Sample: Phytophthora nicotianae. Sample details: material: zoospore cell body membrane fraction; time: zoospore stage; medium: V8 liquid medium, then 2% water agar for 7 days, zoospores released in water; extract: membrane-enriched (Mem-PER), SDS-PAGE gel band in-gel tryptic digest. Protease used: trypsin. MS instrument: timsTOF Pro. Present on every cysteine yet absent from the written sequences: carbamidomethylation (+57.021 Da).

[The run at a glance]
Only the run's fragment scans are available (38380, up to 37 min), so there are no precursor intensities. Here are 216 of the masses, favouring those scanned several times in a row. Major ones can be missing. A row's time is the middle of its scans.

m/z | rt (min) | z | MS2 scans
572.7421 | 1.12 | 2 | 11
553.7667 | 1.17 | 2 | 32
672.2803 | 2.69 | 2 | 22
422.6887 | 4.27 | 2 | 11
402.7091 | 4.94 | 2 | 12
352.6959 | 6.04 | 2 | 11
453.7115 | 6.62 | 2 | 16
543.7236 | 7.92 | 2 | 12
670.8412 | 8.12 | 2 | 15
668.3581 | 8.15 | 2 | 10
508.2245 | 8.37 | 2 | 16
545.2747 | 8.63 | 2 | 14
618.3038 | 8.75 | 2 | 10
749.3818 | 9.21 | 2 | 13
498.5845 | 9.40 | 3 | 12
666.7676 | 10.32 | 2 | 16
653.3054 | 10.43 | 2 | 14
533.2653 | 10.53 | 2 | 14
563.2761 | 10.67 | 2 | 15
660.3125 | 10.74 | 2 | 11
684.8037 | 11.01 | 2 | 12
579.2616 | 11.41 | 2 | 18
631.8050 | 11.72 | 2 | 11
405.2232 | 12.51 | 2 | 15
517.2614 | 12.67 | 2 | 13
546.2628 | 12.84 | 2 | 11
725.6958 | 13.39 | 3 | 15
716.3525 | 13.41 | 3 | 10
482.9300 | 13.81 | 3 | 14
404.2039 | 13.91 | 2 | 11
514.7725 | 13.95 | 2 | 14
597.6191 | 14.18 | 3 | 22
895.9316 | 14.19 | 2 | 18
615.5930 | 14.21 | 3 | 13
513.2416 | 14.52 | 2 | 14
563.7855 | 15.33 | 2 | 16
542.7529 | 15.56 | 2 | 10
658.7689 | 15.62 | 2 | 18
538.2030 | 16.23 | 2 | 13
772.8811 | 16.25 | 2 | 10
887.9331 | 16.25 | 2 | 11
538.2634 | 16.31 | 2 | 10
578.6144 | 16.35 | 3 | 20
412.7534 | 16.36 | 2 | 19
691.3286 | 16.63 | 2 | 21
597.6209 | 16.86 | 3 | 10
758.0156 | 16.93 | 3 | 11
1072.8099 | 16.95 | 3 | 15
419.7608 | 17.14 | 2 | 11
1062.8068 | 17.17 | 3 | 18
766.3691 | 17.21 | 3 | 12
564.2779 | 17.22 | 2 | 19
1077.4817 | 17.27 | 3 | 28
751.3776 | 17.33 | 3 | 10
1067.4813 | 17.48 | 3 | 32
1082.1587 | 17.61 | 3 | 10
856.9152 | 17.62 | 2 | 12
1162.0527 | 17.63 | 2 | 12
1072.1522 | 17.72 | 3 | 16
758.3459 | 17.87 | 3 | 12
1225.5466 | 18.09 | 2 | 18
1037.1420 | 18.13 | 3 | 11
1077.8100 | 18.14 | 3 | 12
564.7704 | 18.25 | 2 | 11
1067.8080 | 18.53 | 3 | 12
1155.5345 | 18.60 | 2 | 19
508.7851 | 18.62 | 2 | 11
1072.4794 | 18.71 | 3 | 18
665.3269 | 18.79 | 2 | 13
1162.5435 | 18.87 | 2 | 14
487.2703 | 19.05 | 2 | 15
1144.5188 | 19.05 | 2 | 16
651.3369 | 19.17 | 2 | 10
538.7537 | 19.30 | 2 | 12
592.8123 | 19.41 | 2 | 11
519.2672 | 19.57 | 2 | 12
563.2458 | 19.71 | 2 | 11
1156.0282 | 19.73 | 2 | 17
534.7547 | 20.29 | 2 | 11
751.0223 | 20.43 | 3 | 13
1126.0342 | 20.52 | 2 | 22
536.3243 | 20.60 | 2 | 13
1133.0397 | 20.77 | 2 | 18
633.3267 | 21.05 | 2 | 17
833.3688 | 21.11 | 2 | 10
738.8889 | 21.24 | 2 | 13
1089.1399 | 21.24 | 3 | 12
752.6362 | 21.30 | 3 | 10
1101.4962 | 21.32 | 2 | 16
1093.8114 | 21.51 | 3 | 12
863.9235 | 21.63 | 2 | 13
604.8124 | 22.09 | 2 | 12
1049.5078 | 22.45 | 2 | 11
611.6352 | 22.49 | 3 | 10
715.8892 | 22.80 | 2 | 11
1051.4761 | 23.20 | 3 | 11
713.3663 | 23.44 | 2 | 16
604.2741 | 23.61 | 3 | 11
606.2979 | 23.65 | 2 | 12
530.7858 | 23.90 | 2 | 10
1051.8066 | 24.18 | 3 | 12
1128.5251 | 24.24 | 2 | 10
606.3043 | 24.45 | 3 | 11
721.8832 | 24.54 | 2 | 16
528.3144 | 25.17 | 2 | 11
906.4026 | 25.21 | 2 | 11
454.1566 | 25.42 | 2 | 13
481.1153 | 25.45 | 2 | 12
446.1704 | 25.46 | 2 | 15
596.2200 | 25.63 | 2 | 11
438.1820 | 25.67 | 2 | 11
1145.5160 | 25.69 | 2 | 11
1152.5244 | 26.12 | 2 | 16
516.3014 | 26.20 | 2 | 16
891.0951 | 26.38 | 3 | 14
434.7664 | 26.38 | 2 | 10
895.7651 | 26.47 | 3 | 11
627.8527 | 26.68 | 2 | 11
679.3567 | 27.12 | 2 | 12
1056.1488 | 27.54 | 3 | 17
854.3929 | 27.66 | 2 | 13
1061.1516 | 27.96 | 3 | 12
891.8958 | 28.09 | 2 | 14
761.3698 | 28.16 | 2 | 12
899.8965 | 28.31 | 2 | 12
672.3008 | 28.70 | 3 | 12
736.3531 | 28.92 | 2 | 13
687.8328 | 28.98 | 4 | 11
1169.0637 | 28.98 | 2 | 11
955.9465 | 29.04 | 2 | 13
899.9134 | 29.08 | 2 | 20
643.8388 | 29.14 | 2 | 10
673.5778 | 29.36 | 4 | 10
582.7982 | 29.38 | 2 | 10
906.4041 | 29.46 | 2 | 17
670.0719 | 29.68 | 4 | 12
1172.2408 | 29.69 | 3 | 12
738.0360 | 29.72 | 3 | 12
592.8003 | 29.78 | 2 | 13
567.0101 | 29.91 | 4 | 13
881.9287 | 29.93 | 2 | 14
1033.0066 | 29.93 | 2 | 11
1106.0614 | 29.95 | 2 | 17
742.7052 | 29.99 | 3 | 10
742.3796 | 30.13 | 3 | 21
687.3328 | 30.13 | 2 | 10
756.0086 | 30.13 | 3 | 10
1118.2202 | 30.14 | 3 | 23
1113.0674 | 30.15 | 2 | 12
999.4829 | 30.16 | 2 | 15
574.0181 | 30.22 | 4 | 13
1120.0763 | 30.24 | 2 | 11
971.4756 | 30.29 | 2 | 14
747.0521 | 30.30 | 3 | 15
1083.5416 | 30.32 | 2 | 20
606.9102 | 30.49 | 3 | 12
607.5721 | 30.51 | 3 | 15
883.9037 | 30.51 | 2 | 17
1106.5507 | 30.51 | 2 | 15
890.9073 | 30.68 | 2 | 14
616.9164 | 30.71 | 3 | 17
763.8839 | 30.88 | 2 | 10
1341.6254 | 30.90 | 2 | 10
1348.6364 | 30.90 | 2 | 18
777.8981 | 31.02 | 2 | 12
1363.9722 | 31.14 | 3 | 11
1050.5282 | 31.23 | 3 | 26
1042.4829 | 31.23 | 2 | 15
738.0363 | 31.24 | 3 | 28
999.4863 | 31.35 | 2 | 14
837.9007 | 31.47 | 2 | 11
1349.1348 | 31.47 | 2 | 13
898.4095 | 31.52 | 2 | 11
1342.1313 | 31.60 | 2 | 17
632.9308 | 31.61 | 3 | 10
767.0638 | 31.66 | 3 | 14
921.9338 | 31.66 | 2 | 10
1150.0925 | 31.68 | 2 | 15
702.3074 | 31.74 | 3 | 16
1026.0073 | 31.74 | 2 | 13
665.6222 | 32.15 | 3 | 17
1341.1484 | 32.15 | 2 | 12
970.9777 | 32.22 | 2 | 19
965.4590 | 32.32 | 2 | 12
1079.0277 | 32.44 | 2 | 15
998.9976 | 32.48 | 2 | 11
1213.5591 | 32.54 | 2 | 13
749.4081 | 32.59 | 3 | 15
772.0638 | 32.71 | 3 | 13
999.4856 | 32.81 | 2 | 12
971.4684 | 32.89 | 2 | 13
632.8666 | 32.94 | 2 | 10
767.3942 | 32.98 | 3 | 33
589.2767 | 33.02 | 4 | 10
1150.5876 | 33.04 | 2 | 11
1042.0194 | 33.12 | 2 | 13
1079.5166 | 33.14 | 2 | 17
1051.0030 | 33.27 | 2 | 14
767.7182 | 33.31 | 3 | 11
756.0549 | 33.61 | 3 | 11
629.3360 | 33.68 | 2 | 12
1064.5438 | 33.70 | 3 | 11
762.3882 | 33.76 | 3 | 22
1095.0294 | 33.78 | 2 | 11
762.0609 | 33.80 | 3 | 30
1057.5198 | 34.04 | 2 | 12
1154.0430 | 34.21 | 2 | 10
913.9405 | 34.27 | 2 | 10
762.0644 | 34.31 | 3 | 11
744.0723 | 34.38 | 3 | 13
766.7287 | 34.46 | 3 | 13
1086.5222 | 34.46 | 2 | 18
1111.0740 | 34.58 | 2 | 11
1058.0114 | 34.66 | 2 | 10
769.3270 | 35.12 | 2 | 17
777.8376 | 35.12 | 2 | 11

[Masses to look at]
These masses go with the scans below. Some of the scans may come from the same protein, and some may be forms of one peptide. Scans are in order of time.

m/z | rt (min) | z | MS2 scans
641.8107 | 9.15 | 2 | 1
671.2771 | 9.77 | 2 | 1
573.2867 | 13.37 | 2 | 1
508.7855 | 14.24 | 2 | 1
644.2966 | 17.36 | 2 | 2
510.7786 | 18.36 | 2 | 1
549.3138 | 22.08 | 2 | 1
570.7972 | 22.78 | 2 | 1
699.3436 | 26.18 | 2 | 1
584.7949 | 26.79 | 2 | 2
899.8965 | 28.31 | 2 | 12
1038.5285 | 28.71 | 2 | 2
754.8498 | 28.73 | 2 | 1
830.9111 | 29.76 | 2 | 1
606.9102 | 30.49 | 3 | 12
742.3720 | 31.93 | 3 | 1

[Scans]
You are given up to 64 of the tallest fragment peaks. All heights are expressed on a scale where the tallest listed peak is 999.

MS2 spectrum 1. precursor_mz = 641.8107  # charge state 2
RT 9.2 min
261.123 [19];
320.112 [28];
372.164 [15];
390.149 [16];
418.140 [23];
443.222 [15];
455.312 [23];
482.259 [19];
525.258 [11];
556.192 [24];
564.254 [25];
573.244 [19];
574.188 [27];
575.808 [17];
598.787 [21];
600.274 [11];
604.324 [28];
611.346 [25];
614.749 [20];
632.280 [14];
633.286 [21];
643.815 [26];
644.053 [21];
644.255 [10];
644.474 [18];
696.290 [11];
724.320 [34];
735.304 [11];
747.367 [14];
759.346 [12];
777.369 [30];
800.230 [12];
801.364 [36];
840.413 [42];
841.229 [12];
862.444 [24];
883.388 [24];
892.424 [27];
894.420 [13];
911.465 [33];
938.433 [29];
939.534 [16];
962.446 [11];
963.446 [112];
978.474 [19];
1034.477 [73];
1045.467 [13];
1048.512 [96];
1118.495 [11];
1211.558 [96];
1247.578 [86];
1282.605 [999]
Interpreted peaks:
372.164  b3
482.259  y4
633.286  prec-NH3++
801.364  b7
840.413  y7
894.420  y8-NH3
911.465  y8
1048.512  y9
1118.495  b10-H2O
1211.558  y10
1282.605  prec
Candidates, best first: {"AYHAETQFSTK": "99%"}

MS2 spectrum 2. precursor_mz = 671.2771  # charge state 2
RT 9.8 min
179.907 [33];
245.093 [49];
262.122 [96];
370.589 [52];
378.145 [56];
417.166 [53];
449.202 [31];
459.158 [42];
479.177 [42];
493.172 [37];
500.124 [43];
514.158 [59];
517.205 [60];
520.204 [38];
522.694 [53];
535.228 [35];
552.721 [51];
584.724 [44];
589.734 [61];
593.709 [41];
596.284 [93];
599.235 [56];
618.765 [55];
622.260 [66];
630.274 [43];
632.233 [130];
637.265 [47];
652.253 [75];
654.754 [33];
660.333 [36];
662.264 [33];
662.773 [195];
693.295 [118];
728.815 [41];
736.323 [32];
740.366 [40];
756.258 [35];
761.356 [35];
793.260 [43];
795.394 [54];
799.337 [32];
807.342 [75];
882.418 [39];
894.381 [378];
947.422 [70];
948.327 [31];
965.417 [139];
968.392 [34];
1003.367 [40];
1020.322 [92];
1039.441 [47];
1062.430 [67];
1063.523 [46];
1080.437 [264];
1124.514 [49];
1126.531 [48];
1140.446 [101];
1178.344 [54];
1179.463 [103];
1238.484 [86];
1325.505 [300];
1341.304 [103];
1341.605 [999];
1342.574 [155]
Interpreted peaks:
245.093  b2-NH3
262.122  b2
517.205  b5-H2O
535.228  y4
622.260  y5
632.233  b6-NH3
662.264  prec-H2O++
662.773  prec-NH3++
693.295  y6
807.342  b8
894.381  y8
965.417  y9
1062.430  y10-H2O
1080.437  y10
Candidates, best first: {"NFDASNASCGE[Methyl]R": "80%", "NFDASNASCGER[Methyl]": "10%"}

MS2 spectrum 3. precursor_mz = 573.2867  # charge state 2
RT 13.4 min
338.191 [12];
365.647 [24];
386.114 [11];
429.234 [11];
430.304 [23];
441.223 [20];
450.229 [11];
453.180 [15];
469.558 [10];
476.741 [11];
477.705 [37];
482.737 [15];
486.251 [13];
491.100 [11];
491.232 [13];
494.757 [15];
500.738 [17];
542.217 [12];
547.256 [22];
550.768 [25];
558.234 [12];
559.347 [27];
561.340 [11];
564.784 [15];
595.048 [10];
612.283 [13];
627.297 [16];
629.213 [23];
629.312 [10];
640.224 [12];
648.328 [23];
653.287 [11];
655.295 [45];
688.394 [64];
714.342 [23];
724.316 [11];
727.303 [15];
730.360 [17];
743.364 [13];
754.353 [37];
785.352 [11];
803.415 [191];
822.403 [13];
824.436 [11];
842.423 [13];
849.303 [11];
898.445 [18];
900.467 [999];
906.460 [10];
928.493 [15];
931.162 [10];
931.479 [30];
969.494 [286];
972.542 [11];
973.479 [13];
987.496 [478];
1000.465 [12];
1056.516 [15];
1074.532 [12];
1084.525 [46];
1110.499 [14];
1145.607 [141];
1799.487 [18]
Interpreted peaks:
430.304  y4
559.347  y5
564.784  prec-NH3++
655.295  internal-PDEEAL
688.394  y6
803.415  y7
900.467  y8
969.494  y9-H2O
987.496  y9
1056.516  y10-H2O
1074.532  y10
Candidates, best first: {"ASSPDEEALVK": "99%"}

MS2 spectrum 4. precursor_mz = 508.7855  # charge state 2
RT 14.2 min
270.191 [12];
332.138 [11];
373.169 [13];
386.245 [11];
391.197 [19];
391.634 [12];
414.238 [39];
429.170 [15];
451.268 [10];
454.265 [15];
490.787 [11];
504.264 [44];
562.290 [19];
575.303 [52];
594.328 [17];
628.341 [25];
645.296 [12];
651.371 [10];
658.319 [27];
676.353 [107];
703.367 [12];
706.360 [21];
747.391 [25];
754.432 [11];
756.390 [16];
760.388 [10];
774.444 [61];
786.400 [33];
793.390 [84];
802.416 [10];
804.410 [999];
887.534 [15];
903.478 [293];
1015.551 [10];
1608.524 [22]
Interpreted peaks:
373.169  y3-H2O
504.264  y4
575.303  y5
676.353  y6
747.391  y7
786.400  y8-H2O
804.410  y8
903.478  y9
Candidates, best first: {"IVGATAIEDK": "99%"}

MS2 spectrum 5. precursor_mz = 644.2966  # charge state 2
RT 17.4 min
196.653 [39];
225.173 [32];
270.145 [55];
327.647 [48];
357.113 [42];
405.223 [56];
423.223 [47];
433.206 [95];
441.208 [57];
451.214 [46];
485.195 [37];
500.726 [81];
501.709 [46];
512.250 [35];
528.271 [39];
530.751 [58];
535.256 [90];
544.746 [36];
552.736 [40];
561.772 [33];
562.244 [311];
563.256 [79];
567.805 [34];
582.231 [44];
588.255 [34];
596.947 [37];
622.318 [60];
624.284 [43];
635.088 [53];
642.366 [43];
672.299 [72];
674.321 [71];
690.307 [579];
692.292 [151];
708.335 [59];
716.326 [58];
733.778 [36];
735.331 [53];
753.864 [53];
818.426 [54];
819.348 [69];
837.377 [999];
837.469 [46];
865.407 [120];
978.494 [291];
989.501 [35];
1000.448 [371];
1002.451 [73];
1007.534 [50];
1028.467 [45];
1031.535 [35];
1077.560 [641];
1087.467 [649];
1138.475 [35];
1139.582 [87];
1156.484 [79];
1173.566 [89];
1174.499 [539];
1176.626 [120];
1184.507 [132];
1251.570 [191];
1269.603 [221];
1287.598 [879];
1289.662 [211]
Interpreted peaks:
270.145  b3-H2O
423.223  a4
433.206  y3
451.214  b4
500.726  y7++
562.244  y4
672.299  y5-H2O
690.307  y5
708.335  b6-H2O
819.348  y6-H2O
837.377  y6
1000.448  y7
1087.467  y8
1156.484  y9-H2O
1174.499  y9
Candidates, best first: {"LSSYFQEEER": "99%"}

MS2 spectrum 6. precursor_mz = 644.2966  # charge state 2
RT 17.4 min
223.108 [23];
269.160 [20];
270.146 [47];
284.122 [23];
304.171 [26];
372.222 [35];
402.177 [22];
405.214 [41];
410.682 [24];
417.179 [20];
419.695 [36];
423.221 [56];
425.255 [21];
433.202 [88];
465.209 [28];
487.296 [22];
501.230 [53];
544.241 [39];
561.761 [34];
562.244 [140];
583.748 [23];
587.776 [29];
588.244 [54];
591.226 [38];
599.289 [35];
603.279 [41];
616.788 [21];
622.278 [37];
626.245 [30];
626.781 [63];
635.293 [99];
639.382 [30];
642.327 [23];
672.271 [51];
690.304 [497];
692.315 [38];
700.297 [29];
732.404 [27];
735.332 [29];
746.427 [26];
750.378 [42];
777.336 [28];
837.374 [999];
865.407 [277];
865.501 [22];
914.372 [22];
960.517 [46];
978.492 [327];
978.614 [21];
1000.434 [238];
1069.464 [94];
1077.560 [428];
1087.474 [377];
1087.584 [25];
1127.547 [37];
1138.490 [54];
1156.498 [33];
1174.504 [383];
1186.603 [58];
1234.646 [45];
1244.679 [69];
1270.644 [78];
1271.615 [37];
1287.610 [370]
Same precursor as scan 5 and at about the same time. The peaks in common include that scan's y3, y4, y5, y6, y7, y8 and y9.
Interpreted peaks:
270.146  b3-H2O
410.682  y6-NH3++
433.202  y3
544.241  y8++
562.244  y4
635.293  prec-H2O++
690.304  y5
837.374  y6
1000.434  y7
1069.464  y8-H2O
1087.474  y8
1156.498  y9-H2O
1174.504  y9
Candidates, best first: {"LSSYFQEEER": "99%"}

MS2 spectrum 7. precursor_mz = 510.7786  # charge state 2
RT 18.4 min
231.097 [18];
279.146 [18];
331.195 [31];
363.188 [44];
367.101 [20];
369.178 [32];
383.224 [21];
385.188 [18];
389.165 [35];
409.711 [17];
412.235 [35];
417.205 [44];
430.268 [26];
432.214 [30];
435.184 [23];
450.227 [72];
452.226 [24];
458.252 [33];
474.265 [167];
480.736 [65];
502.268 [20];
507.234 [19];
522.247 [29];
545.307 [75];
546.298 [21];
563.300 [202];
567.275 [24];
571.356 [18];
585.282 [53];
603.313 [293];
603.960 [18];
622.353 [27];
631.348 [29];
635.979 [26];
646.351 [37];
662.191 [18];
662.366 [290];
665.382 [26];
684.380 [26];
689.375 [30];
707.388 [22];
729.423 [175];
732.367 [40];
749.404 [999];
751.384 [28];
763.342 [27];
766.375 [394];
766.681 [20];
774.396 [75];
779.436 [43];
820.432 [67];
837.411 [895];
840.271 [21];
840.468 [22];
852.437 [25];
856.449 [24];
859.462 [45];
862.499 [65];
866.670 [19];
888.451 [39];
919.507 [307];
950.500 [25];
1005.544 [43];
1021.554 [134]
Interpreted peaks:
363.188  y3
430.268  a5
432.214  y4-H2O
450.227  y4
458.252  b5
502.268  prec-NH3++
563.300  y5
571.356  b6
662.366  y6
732.367  y7-NH3
749.404  y7
856.449  b9-H2O
862.499  y8
919.507  y9
Candidates, best first: {"TGLSVLSSEK": "99%"}

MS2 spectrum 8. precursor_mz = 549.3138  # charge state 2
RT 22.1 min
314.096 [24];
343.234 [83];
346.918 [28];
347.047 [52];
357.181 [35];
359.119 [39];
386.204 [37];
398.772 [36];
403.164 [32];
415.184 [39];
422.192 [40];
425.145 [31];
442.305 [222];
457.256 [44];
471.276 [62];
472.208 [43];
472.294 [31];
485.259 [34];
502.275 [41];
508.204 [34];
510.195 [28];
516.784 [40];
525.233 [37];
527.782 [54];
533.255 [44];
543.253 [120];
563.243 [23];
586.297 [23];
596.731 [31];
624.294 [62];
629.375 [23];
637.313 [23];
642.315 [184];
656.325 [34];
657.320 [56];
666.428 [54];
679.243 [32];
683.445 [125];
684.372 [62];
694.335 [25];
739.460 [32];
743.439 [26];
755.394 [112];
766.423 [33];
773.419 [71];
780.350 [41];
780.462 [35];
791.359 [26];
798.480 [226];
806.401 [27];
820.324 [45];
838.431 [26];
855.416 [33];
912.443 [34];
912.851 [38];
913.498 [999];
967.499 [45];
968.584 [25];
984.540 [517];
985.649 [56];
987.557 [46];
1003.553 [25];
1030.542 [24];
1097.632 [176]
Interpreted peaks:
343.234  y3
359.119  internal-DDQ
415.184  b4
442.305  y4
457.256  y8++
472.208  internal-DDQL
525.233  b5-H2O
656.325  b6
666.428  y6-NH3
683.445  y6
755.394  b7
780.462  y7-H2O
798.480  y7
913.498  y8
967.499  y9-NH3
984.540  y9
Candidates, best first: {"IADDQLVPVK": "99%"}

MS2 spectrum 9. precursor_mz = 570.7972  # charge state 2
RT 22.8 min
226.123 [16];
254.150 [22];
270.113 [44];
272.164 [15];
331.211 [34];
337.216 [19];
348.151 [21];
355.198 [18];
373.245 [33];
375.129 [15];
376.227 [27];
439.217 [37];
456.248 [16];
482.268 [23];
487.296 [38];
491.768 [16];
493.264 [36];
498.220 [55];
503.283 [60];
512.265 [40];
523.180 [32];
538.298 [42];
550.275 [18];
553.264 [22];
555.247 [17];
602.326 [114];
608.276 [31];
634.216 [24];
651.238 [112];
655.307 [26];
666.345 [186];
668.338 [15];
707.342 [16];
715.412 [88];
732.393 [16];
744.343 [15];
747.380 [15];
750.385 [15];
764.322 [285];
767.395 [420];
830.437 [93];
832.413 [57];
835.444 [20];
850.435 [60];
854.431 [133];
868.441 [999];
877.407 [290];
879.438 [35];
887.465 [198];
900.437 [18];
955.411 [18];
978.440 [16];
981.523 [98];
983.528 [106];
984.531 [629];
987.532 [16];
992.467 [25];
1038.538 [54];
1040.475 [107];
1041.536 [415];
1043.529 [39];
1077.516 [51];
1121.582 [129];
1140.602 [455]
Interpreted peaks:
254.150  b3
331.211  y3
487.296  y5
512.265  y11-H2O++
602.326  y6
715.412  y7
830.437  y8
887.465  y9
1041.536  y11
1140.602  prec
Candidates, best first: {"VGPGDLDGVGVR": "75%"}

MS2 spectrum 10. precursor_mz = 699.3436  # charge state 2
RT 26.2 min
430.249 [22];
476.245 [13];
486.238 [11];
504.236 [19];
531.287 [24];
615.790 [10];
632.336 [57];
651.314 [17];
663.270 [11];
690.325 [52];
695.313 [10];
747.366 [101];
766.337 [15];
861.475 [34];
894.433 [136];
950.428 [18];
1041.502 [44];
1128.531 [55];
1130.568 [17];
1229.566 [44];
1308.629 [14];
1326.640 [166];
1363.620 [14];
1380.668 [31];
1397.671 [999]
Interpreted peaks:
430.249  y4
486.238  b5-H2O
504.236  b5
531.287  y5
632.336  y6
651.314  b6
690.325  prec-H2O++
747.366  y7
766.337  b7
894.433  y8
950.428  b9-H2O
1041.502  y9
1128.531  y10
1229.566  y11
1308.629  y12-H2O
1326.640  y12
1397.671  prec
Candidates, best first: {"APTSFFDTTPTGR": "99%"}

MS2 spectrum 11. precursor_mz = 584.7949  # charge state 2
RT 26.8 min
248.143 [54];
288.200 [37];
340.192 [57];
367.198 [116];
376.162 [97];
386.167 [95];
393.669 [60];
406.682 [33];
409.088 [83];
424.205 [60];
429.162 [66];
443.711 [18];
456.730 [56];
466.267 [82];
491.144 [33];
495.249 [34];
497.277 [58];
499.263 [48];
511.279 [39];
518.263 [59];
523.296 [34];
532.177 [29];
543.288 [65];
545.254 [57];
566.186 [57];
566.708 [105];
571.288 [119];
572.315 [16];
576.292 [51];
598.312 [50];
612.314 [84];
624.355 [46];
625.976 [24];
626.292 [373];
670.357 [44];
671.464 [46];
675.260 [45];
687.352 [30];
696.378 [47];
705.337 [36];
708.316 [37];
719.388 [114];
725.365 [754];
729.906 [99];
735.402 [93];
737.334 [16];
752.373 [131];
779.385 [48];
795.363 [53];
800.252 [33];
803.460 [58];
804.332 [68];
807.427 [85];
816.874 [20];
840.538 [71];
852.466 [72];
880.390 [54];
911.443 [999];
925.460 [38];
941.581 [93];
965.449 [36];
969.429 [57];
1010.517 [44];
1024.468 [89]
Interpreted peaks:
367.198  y3
466.267  y4
543.288  b5
545.254  internal-VWVC
576.292  prec-NH3++
626.292  y5
725.365  y6
911.443  y7
965.449  b8
1010.517  y8
Candidates, best first: {"TGVWVCVYGK": "99%"}

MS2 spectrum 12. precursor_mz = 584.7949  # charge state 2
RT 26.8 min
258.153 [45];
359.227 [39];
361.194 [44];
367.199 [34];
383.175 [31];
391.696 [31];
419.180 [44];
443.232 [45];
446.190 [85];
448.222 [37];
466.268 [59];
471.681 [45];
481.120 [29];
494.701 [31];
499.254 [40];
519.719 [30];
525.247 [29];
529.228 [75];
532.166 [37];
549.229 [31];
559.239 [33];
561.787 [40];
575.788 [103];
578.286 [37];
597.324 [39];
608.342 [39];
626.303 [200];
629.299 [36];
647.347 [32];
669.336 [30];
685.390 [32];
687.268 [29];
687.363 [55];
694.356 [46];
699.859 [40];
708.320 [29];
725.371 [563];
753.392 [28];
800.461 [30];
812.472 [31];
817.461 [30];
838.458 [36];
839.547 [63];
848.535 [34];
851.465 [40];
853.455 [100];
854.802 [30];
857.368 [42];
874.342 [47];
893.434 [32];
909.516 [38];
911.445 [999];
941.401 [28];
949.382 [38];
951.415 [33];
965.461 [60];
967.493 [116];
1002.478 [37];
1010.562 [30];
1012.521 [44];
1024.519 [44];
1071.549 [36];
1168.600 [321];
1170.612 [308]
Same precursor as scan 11 and at about the same time. The peaks in common include scan 11's b8, y3, y4, y5, y6 and y7.
Interpreted peaks:
367.199  y3
446.190  internal-WVC
466.268  y4
575.788  prec-H2O++
626.303  y5
725.371  y6
911.445  y7
965.461  b8
Candidates, best first: {"TGVWVCVYGK": "99%"}

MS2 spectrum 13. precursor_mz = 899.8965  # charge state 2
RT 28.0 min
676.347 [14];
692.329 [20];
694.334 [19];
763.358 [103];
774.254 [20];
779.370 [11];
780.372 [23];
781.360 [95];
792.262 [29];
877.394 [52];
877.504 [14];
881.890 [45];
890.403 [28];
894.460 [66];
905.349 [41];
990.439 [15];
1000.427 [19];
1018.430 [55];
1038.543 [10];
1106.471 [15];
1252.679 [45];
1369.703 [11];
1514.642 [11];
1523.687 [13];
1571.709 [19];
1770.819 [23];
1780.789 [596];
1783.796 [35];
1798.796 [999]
Interpreted peaks: none
Candidates, best first: unknown

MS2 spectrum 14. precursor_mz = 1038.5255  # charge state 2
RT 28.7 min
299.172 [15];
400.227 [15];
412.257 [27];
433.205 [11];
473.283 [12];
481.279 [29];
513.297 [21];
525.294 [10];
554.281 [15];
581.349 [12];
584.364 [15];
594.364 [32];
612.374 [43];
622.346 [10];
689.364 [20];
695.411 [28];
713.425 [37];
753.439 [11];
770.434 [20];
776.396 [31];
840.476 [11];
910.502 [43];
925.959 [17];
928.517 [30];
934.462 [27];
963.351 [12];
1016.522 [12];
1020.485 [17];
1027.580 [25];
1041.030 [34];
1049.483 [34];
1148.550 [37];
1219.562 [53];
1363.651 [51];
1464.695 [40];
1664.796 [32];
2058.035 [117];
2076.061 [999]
Interpreted peaks:
299.172  b3
412.257  b4
473.283  y5
513.297  b5
594.364  b6-H2O
612.374  b6
689.364  y7
695.411  b7-H2O
713.425  b7
770.434  b8
776.396  y8
910.502  b10-H2O
928.517  b10
934.462  y10
1027.580  b11
1049.483  y11
1148.550  y12
1363.651  y15
1464.695  y16
1664.796  y18
2076.061  prec
Candidates, best first: {"INAITVTGSAVDSASTDGAGIR": "99%"}

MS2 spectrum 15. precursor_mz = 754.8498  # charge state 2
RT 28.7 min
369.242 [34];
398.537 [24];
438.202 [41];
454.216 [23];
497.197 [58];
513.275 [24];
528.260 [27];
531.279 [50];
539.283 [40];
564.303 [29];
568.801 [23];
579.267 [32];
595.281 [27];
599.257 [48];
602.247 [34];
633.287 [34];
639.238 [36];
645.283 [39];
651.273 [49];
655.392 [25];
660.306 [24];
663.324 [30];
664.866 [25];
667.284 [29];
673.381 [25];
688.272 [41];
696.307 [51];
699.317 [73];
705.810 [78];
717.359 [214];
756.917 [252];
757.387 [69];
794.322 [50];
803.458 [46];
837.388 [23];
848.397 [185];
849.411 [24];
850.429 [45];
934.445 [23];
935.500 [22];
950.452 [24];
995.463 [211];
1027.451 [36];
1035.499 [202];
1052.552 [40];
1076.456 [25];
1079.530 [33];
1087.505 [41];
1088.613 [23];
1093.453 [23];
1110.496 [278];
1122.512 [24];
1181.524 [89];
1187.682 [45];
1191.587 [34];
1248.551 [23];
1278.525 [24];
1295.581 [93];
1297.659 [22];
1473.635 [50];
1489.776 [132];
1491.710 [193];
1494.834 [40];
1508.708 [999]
Interpreted peaks:
497.197  b5-NH3
513.275  y5-H2O
531.279  y5
696.307  y12-H2O++
717.359  y6
848.397  y7
995.463  y8
1093.453  b9
1110.496  y9
1181.524  y10
1278.525  y11-NH3
1295.581  y11
Candidates, best first: {"VNNADFMWDTAPK": "99%"}

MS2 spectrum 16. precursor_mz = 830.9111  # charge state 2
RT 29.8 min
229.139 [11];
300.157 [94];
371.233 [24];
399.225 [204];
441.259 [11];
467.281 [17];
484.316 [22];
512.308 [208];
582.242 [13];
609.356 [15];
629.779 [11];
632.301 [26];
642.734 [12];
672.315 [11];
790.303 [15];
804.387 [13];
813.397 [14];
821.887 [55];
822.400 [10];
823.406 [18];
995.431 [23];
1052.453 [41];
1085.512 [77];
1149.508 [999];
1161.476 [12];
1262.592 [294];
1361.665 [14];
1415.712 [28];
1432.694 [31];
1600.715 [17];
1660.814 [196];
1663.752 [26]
Interpreted peaks:
300.157  b3
399.225  b4
484.316  a5
512.308  b5
609.356  b6
822.400  prec-NH3++
995.431  y9
1052.453  y10
1085.512  y11-CH4SO
1149.508  y11
1262.592  y12
1361.665  y13
1432.694  y14
1660.814  prec
Candidates, best first: {"DLAVLPGGDM[Oxidation]TEIGEK": "90%"}

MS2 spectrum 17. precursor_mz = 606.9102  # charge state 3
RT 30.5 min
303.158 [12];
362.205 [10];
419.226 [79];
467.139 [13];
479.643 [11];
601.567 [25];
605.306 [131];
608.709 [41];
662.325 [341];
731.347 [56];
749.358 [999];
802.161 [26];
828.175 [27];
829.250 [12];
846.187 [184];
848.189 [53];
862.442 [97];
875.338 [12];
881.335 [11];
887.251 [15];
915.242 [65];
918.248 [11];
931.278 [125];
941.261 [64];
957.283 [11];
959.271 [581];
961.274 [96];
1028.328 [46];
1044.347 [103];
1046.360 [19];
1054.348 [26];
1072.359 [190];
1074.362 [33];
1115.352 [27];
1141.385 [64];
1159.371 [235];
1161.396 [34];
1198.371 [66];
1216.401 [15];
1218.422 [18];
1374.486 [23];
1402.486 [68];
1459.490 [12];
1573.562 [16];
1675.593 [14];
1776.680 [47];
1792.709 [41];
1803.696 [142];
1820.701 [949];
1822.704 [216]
Interpreted peaks: none
Candidates, best first: unassigned

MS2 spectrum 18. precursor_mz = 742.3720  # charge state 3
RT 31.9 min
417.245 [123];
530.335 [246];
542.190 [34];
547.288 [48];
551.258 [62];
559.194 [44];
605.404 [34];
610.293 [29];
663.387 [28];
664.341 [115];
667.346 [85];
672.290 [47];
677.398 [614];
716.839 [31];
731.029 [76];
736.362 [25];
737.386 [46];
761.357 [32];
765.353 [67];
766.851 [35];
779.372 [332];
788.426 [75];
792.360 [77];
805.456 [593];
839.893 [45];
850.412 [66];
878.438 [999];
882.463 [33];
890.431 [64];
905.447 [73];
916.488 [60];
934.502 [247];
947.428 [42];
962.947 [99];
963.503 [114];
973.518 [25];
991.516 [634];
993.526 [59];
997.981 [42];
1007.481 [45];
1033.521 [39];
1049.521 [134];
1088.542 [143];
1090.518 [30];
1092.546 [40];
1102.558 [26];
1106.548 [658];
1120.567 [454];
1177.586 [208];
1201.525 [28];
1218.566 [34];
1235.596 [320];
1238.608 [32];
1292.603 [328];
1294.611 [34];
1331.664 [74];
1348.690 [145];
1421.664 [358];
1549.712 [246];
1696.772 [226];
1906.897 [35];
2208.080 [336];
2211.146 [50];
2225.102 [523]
Interpreted peaks: none
Candidates, best first: no confident match

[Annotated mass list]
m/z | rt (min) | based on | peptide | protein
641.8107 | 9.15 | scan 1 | AYHAETQFSTK | ATP-binding Cassette (ABC) Superfamily (A0A0W8BXL8)
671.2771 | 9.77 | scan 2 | NFDASNASCGE[Methyl]R (site uncertain) | ubiquitinyl hydrolase 1 (A0A0W8C6R5)
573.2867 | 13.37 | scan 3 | ASSPDEEALVK | Phospholipid-transporting ATPase (W2NQL7)
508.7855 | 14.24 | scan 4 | IVGATAIEDK | Phospholipid-transporting ATPase (W2NQL7)
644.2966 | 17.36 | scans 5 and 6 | LSSYFQEEER | ATP-binding Cassette (ABC) Superfamily (A0A0W8BXL8)
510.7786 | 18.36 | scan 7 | TGLSVLSSEK | ubiquitinyl hydrolase 1 (A0A0W8C6R5)
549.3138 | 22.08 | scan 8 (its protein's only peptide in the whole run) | IADDQLVPVK | Uncharacterized protein (A0A0W8DW19) (rests on one peptide)
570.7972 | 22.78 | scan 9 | VGPGDLDGVGVR (uncertain) | ATP-binding Cassette (ABC) Superfamily (A0A0W8BXL8), if the peptide is right
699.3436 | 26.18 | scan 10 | APTSFFDTTPTGR | ATP-binding Cassette (ABC) Superfamily (A0A0W8BXL8)
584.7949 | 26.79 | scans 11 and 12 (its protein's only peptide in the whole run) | TGVWVCVYGK | Uncharacterized protein (W2IYM6) (rests on one peptide)
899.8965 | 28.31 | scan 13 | unassigned | -
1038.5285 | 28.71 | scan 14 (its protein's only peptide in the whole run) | INAITVTGSAVDSASTDGAGIR | Importin-9 (A0A0W8AYJ7) (rests on one peptide)
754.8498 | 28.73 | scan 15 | VNNADFMWDTAPK | ATP-binding Cassette (ABC) Superfamily (A0A0W8BXL8)
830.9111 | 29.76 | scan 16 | DLAVLPGGDM[Oxidation]TEIGEK | ATP-binding Cassette (ABC) Superfamily (A0A0W8BXL8)
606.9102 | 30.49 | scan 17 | unassigned | -
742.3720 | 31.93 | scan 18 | unassigned | -

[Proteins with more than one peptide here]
- Scans 1, 5, 6, 10, 15 and 16: 5 peptides of ATP-binding Cassette (ABC) Superfamily (AM587_10014301, A0A0W8BXL8). These scans cover residues 413-422, 437-449, 574-589, 867-879 and 975-985 of its 1861 residues. Scan 9 may belong here too.
- Scans 2 and 7: 2 peptides of ubiquitinyl hydrolase 1 (AM587_10005407, A0A0W8C6R5). These scans cover residues 2540-2551 and 3297-3306 of its 4322 residues.
- Scans 3 and 4: 2 peptides of Phospholipid-transporting ATPase (L914_05883, W2NQL7). These scans cover residues 525-535 and 678-687 of its 1218 residues.